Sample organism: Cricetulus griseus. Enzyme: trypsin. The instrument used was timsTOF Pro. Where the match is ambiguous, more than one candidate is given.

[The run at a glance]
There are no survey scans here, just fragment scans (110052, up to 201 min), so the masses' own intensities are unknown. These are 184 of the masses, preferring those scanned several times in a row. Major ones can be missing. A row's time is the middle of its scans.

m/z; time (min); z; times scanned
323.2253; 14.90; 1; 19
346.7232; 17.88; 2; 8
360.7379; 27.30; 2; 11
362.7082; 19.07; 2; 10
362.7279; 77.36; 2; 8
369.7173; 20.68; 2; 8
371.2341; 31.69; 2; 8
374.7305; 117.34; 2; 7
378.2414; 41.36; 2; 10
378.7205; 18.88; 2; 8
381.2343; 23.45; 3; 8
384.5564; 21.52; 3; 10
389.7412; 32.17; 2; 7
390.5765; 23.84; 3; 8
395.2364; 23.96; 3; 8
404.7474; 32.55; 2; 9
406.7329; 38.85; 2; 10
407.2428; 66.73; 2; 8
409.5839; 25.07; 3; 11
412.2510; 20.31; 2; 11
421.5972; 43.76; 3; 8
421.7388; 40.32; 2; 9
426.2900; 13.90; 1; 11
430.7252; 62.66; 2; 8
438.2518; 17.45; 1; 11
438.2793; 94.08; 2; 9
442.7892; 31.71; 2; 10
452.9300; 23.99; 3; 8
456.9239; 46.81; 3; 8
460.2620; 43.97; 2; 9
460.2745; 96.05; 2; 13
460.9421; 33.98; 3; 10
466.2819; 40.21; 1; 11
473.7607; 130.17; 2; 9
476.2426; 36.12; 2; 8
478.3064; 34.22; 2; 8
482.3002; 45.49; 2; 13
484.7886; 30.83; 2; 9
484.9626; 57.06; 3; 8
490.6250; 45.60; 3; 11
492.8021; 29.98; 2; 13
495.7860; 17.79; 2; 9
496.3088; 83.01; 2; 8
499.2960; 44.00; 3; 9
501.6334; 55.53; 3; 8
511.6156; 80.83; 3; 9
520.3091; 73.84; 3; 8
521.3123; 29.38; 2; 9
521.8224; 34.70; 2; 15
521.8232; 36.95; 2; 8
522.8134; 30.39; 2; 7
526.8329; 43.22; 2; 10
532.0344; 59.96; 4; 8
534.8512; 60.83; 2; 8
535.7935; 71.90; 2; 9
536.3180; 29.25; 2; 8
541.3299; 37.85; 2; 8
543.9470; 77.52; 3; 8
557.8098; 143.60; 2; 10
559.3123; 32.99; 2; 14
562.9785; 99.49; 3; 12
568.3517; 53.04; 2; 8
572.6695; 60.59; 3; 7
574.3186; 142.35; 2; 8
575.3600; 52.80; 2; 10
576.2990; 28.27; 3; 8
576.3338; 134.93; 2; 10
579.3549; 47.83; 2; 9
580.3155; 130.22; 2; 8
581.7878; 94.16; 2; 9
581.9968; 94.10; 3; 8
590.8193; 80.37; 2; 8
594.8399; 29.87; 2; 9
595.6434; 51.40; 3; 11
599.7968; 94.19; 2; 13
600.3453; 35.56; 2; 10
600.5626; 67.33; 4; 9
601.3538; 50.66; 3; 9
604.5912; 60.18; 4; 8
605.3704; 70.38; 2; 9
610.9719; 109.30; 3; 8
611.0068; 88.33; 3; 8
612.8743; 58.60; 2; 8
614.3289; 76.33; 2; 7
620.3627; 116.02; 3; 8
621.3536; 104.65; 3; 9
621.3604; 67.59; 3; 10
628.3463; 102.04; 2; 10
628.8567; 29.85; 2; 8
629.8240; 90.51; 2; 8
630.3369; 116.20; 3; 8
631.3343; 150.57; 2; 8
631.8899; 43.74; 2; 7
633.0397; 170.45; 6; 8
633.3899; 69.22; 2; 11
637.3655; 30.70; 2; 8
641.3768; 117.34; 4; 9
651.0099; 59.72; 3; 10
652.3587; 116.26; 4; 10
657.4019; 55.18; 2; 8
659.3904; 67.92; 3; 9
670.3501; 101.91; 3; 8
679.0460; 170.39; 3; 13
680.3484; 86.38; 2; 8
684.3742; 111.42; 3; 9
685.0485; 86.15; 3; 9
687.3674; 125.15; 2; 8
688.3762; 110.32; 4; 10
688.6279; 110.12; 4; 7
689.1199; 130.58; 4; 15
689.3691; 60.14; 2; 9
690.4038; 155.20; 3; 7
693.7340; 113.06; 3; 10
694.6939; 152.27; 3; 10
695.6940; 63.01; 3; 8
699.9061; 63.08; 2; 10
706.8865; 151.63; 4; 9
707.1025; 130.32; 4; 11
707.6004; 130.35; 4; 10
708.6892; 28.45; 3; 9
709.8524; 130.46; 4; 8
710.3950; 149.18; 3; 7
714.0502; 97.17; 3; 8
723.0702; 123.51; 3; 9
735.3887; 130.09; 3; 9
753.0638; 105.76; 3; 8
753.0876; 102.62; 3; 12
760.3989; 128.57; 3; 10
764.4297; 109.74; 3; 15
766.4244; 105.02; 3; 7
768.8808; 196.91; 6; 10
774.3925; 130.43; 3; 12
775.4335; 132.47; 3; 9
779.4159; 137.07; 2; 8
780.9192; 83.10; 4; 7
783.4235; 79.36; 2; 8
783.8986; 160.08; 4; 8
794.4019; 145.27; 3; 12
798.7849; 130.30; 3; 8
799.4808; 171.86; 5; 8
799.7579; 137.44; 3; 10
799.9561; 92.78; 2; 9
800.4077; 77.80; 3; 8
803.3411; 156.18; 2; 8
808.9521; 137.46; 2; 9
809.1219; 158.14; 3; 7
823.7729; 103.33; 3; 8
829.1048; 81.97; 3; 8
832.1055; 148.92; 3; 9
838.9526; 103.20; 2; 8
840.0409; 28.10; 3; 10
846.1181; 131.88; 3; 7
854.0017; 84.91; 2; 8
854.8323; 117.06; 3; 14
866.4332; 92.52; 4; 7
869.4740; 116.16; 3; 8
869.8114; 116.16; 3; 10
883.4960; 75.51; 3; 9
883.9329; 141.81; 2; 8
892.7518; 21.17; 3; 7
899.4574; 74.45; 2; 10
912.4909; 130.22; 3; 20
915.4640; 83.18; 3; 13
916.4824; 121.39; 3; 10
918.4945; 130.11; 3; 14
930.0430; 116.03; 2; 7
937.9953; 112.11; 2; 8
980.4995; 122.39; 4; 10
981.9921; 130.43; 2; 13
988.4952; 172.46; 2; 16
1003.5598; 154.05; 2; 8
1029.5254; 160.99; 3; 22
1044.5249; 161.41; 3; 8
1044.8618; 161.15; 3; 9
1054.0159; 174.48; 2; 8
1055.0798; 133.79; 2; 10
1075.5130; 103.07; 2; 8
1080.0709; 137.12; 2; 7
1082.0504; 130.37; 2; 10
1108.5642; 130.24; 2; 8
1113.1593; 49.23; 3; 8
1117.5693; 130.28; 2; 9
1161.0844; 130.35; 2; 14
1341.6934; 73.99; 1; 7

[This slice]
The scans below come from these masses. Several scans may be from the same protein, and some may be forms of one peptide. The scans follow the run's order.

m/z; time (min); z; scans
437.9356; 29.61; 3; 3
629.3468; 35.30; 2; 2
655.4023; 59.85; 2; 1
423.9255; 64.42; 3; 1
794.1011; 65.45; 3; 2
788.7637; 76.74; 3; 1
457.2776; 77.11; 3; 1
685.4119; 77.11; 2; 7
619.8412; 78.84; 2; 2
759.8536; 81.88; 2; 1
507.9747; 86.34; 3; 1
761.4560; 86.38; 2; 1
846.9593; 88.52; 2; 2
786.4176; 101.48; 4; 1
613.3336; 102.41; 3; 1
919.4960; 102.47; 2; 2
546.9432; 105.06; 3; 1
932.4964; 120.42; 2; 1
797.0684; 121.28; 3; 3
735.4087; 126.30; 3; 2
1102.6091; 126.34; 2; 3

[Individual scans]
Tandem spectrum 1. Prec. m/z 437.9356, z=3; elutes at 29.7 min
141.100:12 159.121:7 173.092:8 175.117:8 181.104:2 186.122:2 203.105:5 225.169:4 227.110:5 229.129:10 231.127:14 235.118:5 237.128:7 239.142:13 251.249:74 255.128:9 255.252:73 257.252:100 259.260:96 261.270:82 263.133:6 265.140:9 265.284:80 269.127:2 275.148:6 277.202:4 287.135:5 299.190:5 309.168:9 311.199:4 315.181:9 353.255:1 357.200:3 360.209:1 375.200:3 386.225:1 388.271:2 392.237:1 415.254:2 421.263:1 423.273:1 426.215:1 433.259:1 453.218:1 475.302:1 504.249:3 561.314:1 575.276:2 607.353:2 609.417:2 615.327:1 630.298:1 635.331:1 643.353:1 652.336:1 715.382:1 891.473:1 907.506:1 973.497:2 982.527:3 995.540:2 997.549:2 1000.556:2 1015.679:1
Fragment annotation: none made
Candidate: none found

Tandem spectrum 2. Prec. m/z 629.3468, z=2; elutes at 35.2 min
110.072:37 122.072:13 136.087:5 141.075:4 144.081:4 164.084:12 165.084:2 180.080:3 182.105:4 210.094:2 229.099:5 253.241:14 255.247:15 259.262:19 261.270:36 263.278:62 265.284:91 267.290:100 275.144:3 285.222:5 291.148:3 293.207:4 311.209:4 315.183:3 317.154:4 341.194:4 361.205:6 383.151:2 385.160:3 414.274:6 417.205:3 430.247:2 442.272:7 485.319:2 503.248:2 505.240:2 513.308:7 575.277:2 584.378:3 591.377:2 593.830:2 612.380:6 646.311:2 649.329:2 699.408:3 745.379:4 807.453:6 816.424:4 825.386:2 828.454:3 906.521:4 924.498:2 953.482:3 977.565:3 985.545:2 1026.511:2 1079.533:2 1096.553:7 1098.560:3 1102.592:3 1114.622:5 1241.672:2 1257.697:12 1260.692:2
Fragment annotation:
575.277 → y5
646.311 → y6
745.379 → y7
816.424 → y8
442.272 → b1
513.308 → b2
612.380 → b3
414.274 → a1
485.319 → a2
584.378 → a3
110.072 → imm H
Candidate: [TMTpro]-HAVAEEAAR (0.50) or anything else (0.50)
From: MICOS complex subunit MIC60 (Immt, A0A9J7JX72), if the peptide is right

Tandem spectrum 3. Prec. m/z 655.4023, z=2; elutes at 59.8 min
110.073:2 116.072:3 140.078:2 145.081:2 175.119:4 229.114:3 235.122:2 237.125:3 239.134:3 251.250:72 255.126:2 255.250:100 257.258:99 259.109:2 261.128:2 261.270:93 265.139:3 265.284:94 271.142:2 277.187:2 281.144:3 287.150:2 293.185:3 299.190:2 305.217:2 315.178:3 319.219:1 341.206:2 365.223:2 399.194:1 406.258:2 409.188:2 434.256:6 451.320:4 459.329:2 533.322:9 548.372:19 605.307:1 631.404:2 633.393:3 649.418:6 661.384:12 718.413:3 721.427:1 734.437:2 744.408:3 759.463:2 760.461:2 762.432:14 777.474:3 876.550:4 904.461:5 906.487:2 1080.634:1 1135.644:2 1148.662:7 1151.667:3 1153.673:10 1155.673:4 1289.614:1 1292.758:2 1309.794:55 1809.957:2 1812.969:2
Fragment annotation:
116.072 → y1
548.372 → y2
649.418 → y3
777.474 → y5
876.550 → y6
434.256 → b1
533.322 → b2
661.384 → b4
762.432 → b5
631.404 → y3-H2O
759.463 → y5-H2O
760.461 → y5-NH3
406.258 → a1
633.393 → a4
734.437 → a5
1309.794 → parent
Candidate: [TMTpro]-EVAGTK[TMTpro]P (0.60) or anything else (0.40)
From: MICOS complex subunit MIC60 (Immt, A0A9J7JX72), if the peptide is right

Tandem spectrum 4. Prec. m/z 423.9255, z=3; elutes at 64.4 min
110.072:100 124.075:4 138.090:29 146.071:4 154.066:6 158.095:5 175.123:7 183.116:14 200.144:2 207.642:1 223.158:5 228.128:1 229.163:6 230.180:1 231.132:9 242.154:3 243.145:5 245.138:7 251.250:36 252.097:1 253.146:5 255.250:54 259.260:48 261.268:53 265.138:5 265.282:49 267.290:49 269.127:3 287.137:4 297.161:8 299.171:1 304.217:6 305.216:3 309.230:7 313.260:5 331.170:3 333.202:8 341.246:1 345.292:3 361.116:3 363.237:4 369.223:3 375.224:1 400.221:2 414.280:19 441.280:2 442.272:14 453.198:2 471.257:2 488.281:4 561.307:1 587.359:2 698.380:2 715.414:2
Fragment annotation:
488.281 → y4
587.359 → y5
715.414 → y6
442.272 → b1
158.095 → y1-NH3
287.137 → y2-NH3
400.221 → y3-NH3
471.257 → y4-NH3
698.380 → y6-NH3
333.202 → b3-H2O++
414.280 → a1
299.171 → internal QVA
110.072 → imm H
305.216 → whole tag
Candidate: [TMTpro]-HIQVALER (0.98)
From: MICOS complex subunit MIC60 (Immt, A0A9J7JX72)

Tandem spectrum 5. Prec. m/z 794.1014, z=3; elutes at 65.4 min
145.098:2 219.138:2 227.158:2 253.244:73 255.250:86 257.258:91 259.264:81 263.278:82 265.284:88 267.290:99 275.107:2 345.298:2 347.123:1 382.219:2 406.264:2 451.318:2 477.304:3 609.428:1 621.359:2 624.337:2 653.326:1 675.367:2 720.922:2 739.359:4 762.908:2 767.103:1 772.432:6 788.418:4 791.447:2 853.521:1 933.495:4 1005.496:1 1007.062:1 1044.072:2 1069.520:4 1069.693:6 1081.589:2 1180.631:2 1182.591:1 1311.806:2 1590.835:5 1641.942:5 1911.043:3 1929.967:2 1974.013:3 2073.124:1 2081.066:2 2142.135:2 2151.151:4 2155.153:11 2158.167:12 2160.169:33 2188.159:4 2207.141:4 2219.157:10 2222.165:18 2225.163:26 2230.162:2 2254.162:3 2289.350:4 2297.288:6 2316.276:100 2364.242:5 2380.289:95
Fragment annotation:
451.318 → y1
1069.693 → y4
1311.806 → y6
720.922 → y7++
1641.942 → y9
406.264 → b1
477.304 → b2
624.337 → b3
739.359 → b4
1929.967 → b12
1911.043 → y12-CH4SO
675.367 → b4-CH4SO
788.418 → parent-NH3+++
2380.289 → parent
Candidate: [TMTpro]-TAM[Oxidation]DNSEIEGEK[TMTpro]K[TMTpro] (0.90)
From: MICOS complex subunit MIC60 (Immt, A0A9J7JX72)

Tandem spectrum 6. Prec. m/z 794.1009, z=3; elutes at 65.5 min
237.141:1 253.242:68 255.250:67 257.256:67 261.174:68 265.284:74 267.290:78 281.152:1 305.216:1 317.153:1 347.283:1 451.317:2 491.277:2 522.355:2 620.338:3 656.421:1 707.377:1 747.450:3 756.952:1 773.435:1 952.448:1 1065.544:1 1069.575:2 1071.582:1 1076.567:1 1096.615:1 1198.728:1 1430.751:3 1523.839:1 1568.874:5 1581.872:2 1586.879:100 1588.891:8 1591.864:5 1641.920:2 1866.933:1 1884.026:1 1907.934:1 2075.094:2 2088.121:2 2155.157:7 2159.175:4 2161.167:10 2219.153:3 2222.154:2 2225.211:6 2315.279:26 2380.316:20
Fragment annotation:
451.317 → y1
1198.728 → y5
656.421 → y6++
1641.920 → y9
305.216 → whole tag
Candidate: [TMTpro]-TAM[Oxidation]DNSEIEGEK[TMTpro]K[TMTpro] (0.90)
From: MICOS complex subunit MIC60 (Immt, A0A9J7JX72)

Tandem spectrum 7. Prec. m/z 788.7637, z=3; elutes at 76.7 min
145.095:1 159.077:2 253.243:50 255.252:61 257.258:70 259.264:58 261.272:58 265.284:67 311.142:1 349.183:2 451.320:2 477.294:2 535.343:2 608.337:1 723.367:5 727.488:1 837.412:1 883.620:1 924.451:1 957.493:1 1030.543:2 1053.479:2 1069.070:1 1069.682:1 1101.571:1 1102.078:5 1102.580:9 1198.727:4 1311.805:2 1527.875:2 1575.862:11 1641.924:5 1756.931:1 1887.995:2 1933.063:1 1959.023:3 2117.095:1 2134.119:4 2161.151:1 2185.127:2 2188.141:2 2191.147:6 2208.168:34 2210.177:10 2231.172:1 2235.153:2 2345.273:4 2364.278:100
Compared with scan 6, the neutral mass is about 16.01 Da lighter. Shared peaks include that scan's y1, y5 and y9.
Fragment annotation:
451.320 → y1
883.620 → y2
1069.682 → y4
535.343 → y4++
1198.727 → y5
1311.805 → y6
1527.875 → y8
1641.924 → y9
1756.931 → y10
1887.995 → y11
1959.023 → y12
477.294 → b2
608.337 → b3
723.367 → b4
837.412 → b5
924.451 → b6
1053.479 → b7
957.493 → b12++
2364.278 → parent
Candidate: [TMTpro]-TAMDNSEIEGEK[TMTpro]K[TMTpro] (0.90)
From: MICOS complex subunit MIC60 (Immt, A0A9J7JX72)

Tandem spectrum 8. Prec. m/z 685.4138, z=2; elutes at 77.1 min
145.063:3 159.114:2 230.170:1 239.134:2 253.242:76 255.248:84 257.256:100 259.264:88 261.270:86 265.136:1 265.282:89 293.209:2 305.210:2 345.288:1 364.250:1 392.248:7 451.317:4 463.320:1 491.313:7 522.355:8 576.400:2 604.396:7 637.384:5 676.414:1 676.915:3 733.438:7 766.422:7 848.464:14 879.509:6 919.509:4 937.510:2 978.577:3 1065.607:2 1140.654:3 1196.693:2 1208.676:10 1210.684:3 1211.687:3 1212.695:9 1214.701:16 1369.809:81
Fragment annotation:
451.317 → y1
522.355 → y2
637.384 → y3
766.422 → y4
879.509 → y5
978.577 → y6
392.248 → b1
491.313 → b2
604.396 → b3
733.438 → b4
848.464 → b5
919.509 → b6
364.250 → a1
463.320 → a2
576.400 → a3
676.414 → parent-H2O++
1369.809 → parent
Candidate: [TMTpro]-SVIEDAK[TMTpro] (0.90)
From: MICOS complex subunit MIC60 (Immt, A0A9J7JX72)

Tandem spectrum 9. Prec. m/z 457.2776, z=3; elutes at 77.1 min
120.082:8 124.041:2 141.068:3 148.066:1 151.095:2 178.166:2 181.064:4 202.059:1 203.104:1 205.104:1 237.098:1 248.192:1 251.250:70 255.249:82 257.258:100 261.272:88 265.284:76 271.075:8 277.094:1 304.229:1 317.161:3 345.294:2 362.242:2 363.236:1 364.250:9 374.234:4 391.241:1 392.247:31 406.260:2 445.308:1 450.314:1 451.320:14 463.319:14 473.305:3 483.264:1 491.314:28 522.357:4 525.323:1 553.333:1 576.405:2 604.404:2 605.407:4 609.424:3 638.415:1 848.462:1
Same neutral mass as scan 8, in a different charge state and at about the same time. Shared peaks include that scan's b1, b2, b3, b5, y1 and y2.
Fragment annotation:
451.320 → y1
522.357 → y2
392.247 → b1
491.314 → b2
604.404 → b3
848.462 → b5
473.305 → b2-H2O
364.250 → a1
463.319 → a2
576.405 → a3
Candidate: [TMTpro]-SVIEDAK[TMTpro] (0.98)
From: MICOS complex subunit MIC60 (Immt, A0A9J7JX72)

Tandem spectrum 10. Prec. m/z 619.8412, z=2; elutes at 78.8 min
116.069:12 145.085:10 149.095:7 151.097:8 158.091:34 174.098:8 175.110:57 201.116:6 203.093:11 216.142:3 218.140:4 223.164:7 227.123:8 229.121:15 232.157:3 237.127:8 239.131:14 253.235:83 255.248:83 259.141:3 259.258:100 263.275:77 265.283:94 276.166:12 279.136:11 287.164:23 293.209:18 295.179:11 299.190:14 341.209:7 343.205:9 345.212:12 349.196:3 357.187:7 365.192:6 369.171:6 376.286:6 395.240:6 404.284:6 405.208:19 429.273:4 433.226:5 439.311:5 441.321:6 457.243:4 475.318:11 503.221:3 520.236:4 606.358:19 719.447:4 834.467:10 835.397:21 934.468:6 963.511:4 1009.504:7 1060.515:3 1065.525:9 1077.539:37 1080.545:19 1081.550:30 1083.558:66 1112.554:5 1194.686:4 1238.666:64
Fragment annotation:
276.166 → y2
405.208 → y3
520.236 → y4
835.397 → y7
404.284 → b1
475.318 → b2
606.358 → b3
719.447 → b4
834.467 → b5
963.511 → b6
158.091 → y1-NH3
259.141 → y2-NH3
376.286 → a1
1238.666 → parent
Candidate: [TMTpro]-VAMIDETR (0.90)
From: MICOS complex subunit MIC60 (Immt, A0A9J7JX72)

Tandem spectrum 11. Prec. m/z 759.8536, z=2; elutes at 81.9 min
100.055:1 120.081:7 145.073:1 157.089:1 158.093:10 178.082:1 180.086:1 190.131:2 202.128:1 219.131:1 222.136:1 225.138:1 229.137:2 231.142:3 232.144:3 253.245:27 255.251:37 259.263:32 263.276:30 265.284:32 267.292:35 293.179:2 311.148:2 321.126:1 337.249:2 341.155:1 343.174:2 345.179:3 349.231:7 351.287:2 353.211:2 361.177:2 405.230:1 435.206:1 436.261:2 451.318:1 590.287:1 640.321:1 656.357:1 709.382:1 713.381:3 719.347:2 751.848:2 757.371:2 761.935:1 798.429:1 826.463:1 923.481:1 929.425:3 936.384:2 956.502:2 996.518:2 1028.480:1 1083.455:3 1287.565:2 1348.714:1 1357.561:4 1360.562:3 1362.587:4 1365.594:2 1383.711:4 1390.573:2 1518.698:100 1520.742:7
Fragment annotation:
232.144 → y2
590.287 → y6
936.384 → y9
1083.455 → y10
436.261 → b1
929.425 → b5
1028.480 → b6
1287.565 → b9
158.093 → y1-NH3
1518.698 → parent
120.081 → imm F
Candidate: [TMTpro]-MFGC[Carbamidomethyl]EVGSDGR (0.90)
From: MHC class I antigen Hm1-C2 precursor (LOC100689010, A0A9J7HW69)

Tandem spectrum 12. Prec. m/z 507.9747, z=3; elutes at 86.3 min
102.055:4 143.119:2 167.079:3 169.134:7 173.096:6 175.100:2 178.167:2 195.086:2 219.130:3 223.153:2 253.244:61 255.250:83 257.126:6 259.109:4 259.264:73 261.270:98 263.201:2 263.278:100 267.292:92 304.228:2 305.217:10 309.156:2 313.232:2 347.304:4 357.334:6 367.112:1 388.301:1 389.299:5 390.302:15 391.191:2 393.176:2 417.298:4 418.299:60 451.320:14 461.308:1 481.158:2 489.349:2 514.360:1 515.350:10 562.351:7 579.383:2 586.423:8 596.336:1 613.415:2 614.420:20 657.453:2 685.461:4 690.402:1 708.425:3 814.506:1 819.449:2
Fragment annotation:
451.320 → y1
579.383 → y2
708.425 → y3
418.299 → b1
515.350 → b2
614.420 → b3
685.461 → b4
814.506 → b5
562.351 → y2-NH3
690.402 → y3-H2O
819.449 → y4-H2O
390.302 → a1
586.423 → a3
102.055 → imm E
305.217 → whole tag
Candidate: [TMTpro]-LPVAEEQK[TMTpro] (0.99)
From: MICOS complex subunit MIC60 (Immt, A0A9J7JX72)

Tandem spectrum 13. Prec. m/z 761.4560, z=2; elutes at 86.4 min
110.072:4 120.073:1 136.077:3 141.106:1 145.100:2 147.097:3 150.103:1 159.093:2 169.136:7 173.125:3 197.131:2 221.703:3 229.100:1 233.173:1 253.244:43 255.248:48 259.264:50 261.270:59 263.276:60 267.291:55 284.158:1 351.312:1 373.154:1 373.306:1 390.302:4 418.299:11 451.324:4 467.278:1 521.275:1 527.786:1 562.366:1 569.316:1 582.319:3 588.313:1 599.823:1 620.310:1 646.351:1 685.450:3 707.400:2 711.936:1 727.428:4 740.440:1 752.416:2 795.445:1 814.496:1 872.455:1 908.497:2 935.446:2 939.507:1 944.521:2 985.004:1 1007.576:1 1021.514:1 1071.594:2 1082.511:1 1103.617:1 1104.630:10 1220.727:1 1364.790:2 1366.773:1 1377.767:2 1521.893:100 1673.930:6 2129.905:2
Same neutral mass as scan 12, at another charge and at about the same time. Recurring here: scan 12's b1, b4, b5 and y1.
Fragment annotation:
451.324 → y1
908.497 → y5
1007.576 → y6
1104.630 → y7
418.299 → b1
685.450 → b4
814.496 → b5
1071.594 → b7
390.302 → a1
Candidate: [TMTpro]-LPVAEEQK[TMTpro] (0.90)
From: MICOS complex subunit MIC60 (Immt, A0A9J7JX72)

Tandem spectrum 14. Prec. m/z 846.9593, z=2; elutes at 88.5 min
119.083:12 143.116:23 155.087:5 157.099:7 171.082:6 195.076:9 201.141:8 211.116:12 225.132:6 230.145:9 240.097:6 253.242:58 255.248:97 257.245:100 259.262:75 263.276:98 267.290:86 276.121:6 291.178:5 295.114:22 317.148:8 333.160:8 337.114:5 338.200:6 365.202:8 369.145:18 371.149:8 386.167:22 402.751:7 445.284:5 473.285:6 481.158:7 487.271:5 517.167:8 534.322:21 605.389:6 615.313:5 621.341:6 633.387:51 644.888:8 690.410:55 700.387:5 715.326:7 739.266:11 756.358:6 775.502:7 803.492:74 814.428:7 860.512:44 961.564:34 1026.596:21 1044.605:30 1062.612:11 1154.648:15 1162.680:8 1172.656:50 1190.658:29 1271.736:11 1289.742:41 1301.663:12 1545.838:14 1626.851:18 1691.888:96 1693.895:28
Fragment annotation:
276.121 → y2
534.322 → b3
633.387 → b4
690.410 → b5
803.492 → b6
860.512 → b7
961.564 → b8
1062.612 → b9
1190.658 → b10
1289.742 → b11
1545.838 → b13
386.167 → y3-H2O
715.326 → y6-NH3
1044.605 → b9-H2O
1172.656 → b10-H2O
1271.736 → b11-H2O
775.502 → a6
1162.680 → a10
Candidate: [TMTpro]-ASAVGIGTTQVQQE (0.99)
From: MICOS complex subunit MIC60 (Immt, A0A9J7JX72)

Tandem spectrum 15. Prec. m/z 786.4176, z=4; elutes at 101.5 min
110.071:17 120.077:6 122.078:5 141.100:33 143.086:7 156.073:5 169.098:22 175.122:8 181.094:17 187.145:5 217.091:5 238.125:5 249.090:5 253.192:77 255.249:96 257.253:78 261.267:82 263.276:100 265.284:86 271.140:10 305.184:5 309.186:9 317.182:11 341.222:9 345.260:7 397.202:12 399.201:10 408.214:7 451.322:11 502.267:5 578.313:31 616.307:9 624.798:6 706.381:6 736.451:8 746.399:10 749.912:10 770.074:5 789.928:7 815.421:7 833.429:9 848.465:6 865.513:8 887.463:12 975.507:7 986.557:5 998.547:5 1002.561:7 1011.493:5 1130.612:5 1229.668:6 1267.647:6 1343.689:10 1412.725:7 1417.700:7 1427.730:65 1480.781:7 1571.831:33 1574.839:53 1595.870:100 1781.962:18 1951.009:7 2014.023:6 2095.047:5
Fragment annotation:
451.322 → y1
736.451 → y4
1002.561 → y6
1130.612 → y7
1229.668 → y8
749.912 → y11++
1595.870 → y12
1781.962 → y14
998.547 → y16++
578.313 → b3
746.399 → b5
833.429 → b6
975.507 → b8
848.465 → y5-NH3
1480.781 → y11-H2O
789.928 → y12-NH3++
815.421 → b6-H2O
1343.689 → b12-H2O
1571.831 → parent++
110.071 → imm H
Candidate: [TMTpro]-GDTPASAAGDTLSVPAPTVQHEDAVK[TMTpro] (0.99)
From: MICOS complex subunit MIC60 (Immt, A0A9J7JX72)

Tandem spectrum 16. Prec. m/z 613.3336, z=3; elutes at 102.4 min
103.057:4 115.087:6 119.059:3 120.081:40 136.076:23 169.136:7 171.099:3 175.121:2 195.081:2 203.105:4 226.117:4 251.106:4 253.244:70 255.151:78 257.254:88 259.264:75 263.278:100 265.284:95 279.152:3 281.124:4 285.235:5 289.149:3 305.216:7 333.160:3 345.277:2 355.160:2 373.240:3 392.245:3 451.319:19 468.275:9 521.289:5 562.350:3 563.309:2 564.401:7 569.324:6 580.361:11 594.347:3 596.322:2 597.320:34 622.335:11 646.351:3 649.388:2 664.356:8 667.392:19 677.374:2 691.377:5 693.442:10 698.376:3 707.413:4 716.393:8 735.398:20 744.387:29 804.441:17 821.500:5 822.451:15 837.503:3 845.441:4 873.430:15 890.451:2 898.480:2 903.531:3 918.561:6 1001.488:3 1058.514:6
Fragment annotation:
451.319 → y1
580.361 → y2
667.392 → y3
837.503 → y5
468.275 → b1
597.320 → b2
744.387 → b3
873.430 → b4
1001.488 → b5
1058.514 → b6
562.350 → y2-H2O
649.388 → y3-H2O
569.324 → a2
716.393 → a3
120.081 → imm F
136.076 → imm Y
305.216 → whole tag
Candidate: [TMTpro]-YEFEQGLSEK[TMTpro] (0.99)
From: MICOS complex subunit MIC60 (Immt, A0A9J7JX72)
Probably co-isolated: [TMTpro]-SETISVPQEIK[TMTpro] (3+, m/z 613.70): b2 521.289, y2 564.401, b3 622.335, y3 693.442, y4 821.500, b5 822.451, y5 918.561

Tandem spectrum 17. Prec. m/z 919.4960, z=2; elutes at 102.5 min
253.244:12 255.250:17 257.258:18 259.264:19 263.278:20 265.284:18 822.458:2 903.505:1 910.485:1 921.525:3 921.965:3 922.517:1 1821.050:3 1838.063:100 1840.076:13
Fragment annotation:
910.485 → parent-H2O++
Candidate: [TMTpro]-YEFEQGLSEK[TMTpro] (0.60) or anything else (0.40)
From: MICOS complex subunit MIC60 (Immt, A0A9J7JX72), if the peptide is right

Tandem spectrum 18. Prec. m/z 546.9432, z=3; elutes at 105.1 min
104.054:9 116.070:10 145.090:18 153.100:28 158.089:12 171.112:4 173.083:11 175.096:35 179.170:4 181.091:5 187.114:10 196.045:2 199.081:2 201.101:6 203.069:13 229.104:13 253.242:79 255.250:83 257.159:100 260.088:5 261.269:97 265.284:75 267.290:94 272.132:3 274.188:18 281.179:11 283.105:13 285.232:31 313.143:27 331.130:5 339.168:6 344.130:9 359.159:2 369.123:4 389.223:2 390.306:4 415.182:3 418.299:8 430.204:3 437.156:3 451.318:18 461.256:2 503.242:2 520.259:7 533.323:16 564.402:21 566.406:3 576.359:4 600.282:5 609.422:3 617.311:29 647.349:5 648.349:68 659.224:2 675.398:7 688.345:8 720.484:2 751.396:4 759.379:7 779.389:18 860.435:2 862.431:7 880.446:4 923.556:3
Fragment annotation:
274.188 → y2
520.259 → y4
617.311 → y5
688.345 → y6
759.379 → y7
860.435 → y8
418.299 → b1
533.323 → b2
648.349 → b3
779.389 → b4
880.446 → b5
257.159 → y2-NH3
600.282 → y5-NH3
862.431 → b5-H2O
390.306 → a1
751.396 → a4
344.130 → internal PMD
104.054 → imm M
Candidate: [TMTpro]-IDDMTAAPMDVR (0.99)
From: Replication protein A 32 kDa subunit (Rpa2, A0A8C2LPI9)

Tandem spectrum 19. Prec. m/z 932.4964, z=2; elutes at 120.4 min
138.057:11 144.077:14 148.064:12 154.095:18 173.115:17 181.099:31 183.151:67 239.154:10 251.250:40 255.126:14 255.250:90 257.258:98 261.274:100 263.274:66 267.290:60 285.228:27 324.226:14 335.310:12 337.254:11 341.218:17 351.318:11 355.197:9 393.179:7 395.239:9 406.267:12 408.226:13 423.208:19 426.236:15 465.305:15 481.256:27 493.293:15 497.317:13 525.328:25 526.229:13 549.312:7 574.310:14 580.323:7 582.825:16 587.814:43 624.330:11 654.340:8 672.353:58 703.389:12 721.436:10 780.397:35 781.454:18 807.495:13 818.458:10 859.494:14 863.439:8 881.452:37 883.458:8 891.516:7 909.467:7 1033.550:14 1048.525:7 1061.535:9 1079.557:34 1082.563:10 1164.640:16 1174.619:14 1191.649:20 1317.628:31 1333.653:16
Fragment annotation:
672.353 → y7
406.267 → b1
493.293 → b2
580.323 → b3
780.397 → b5
881.452 → b6
1079.557 → b8
654.340 → y7-H2O
863.439 → b6-H2O
1061.535 → b8-H2O
1174.619 → b9-H2O
465.305 → a2
Candidate: [TMTpro]-TSSAETPTIPLGSAVE (0.90)
From: MICOS complex subunit MIC60 (Immt, A0A9J7JX72)

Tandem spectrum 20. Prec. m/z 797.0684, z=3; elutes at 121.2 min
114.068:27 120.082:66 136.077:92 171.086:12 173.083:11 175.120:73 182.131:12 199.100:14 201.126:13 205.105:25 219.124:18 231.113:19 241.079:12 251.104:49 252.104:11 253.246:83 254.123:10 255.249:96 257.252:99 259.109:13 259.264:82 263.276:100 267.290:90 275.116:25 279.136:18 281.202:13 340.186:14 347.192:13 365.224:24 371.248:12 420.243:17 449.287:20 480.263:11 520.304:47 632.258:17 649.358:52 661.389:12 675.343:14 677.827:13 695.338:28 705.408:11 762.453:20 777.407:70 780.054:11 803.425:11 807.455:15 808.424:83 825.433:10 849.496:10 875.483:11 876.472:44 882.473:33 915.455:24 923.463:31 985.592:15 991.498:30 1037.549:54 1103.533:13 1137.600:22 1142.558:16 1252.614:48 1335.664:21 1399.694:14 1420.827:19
Fragment annotation:
175.120 → y1
480.263 → y4
695.338 → y6
808.424 → y7
923.463 → y8
1137.600 → y10
520.304 → b2
649.358 → b3
777.407 → b4
876.472 → b5
991.498 → b6
1252.614 → b8
1335.664 → b9-H2O
120.082 → imm F
136.077 → imm Y
Candidate: [TMTpro]-SQEQVDNFTLDINTAYAR (0.99)
From: MICOS complex subunit MIC60 (Immt, A0A9J7JX72)

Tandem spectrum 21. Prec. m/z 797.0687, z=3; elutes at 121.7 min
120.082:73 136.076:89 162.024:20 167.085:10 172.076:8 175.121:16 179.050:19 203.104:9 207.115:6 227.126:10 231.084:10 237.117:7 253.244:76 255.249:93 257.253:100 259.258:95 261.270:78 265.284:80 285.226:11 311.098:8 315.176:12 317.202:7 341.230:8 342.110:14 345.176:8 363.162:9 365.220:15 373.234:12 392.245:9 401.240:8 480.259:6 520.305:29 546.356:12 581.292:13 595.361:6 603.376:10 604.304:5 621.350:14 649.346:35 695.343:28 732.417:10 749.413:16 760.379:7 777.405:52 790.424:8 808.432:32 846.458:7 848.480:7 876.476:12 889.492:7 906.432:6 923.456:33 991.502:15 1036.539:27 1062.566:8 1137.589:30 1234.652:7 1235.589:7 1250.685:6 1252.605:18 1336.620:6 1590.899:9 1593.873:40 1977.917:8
Same precursor as scan 20 and at about the same time. Shared peaks include scan 20's b6, b8, y1, y4, y6, y7, y8 and y10.
Fragment annotation:
175.121 → y1
480.259 → y4
695.343 → y6
808.432 → y7
923.456 → y8
1036.539 → y9
1137.589 → y10
392.245 → b1
520.305 → b2
649.346 → b3
777.405 → b4
876.476 → b5
991.502 → b6
1252.605 → b8
790.424 → y7-H2O
906.432 → y8-NH3
760.379 → b4-NH3
1235.589 → b8-NH3
1336.620 → b9-NH3
621.350 → a3
749.413 → a4
848.480 → a5
120.082 → imm F
136.076 → imm Y
Candidate: [TMTpro]-SQEQVDNFTLDINTAYAR (0.99)
From: MICOS complex subunit MIC60 (Immt, A0A9J7JX72)

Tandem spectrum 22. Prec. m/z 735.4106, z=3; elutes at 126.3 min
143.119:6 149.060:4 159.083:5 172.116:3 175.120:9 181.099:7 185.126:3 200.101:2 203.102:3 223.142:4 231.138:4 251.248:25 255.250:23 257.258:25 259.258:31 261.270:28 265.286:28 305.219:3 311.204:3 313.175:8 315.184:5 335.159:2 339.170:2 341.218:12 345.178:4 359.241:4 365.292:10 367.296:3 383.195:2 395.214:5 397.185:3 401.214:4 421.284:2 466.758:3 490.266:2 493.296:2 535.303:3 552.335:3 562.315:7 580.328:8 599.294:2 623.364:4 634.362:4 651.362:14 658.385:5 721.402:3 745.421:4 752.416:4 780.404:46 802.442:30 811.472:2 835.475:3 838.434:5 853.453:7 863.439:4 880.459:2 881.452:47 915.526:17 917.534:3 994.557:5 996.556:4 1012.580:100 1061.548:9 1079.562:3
Relative to scan 19, this peptide measures about 340.23 Da heavier. Recurring here: that scan's b2, b3, b5, b6 and b8. Moved by the same mass: scan 19's y7 to 1012.580 (y10 here).
Fragment annotation:
175.120 → y1
359.241 → y3
658.385 → y6
745.421 → y7
802.442 → y8
915.526 → y9
1012.580 → y10
493.296 → b2
580.328 → b3
651.362 → b4
780.404 → b5
881.452 → b6
1079.562 → b8
994.557 → y10-H2O
562.315 → b3-H2O
863.439 → b6-H2O
1061.548 → b8-H2O
552.335 → a3
752.416 → a5
Candidate: [TMTpro]-TSSAETPTIPLGSAVEAIR (0.99)
From: MICOS complex subunit MIC60 (Immt, A0A9J7JX72)

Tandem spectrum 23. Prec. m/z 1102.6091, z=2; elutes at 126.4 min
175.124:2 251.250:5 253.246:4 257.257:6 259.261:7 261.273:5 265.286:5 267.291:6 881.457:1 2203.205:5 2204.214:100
Fragment annotation:
881.457 → b6
2204.214 → parent
Candidate: [TMTpro]-TSSAETPTIPLGSAVEAIR (0.60) or anything else (0.40)
From: MICOS complex subunit MIC60 (Immt, A0A9J7JX72), if the peptide is right

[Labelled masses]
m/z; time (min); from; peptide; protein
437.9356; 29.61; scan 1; no label; -
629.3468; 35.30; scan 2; [TMTpro]-HAVAEEAAR (only a guess); Immt, if the peptide is right
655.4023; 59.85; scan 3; [TMTpro]-EVAGTK[TMTpro]P (uncertain); Immt, if the peptide is right
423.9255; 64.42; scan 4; [TMTpro]-HIQVALER; Immt
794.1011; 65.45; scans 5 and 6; [TMTpro]-TAM[Oxidation]DNSEIEGEK[TMTpro]K[TMTpro]; Immt
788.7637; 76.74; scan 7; [TMTpro]-TAMDNSEIEGEK[TMTpro]K[TMTpro]; Immt
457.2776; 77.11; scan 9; [TMTpro]-SVIEDAK[TMTpro]; Immt
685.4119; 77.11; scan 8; [TMTpro]-SVIEDAK[TMTpro]; Immt
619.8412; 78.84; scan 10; [TMTpro]-VAMIDETR; Immt
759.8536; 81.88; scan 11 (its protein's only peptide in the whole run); [TMTpro]-MFGC[Carbamidomethyl]EVGSDGR; MHC class I antigen Hm1-C2 precursor (A0A9J7HW69) (rests on one peptide)
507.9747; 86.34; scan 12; [TMTpro]-LPVAEEQK[TMTpro]; Immt
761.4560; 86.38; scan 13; [TMTpro]-LPVAEEQK[TMTpro]; Immt
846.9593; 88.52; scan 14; [TMTpro]-ASAVGIGTTQVQQE; Immt
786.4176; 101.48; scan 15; [TMTpro]-GDTPASAAGDTLSVPAPTVQHEDAVK[TMTpro]; Immt
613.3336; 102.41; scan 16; [TMTpro]-YEFEQGLSEK[TMTpro]; Immt
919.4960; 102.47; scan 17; [TMTpro]-YEFEQGLSEK[TMTpro] (uncertain); Immt, if the peptide is right
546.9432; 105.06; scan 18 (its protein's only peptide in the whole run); [TMTpro]-IDDMTAAPMDVR; Rpa2 (rests on one peptide)
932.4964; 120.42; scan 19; [TMTpro]-TSSAETPTIPLGSAVE; Immt
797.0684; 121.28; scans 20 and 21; [TMTpro]-SQEQVDNFTLDINTAYAR; Immt
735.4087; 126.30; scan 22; [TMTpro]-TSSAETPTIPLGSAVEAIR; Immt
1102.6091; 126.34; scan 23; [TMTpro]-TSSAETPTIPLGSAVEAIR (uncertain); Immt, if the peptide is right

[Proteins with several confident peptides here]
- Scans 4, 5, 6, 7, 8, 9, 10, 12, 13, 14, 15, 16, 19, 20, 21 and 22: 11 peptides of MICOS complex subunit MIC60 (Immt, A0A9J7JX72). These scans cover residues 123-156, 242-254, 291-297, 413-420, 491-500, 512-529, 566-584, 629-636 and 729-742 of its 742 residues. Scans 2, 3, 17 and 23 may belong here too.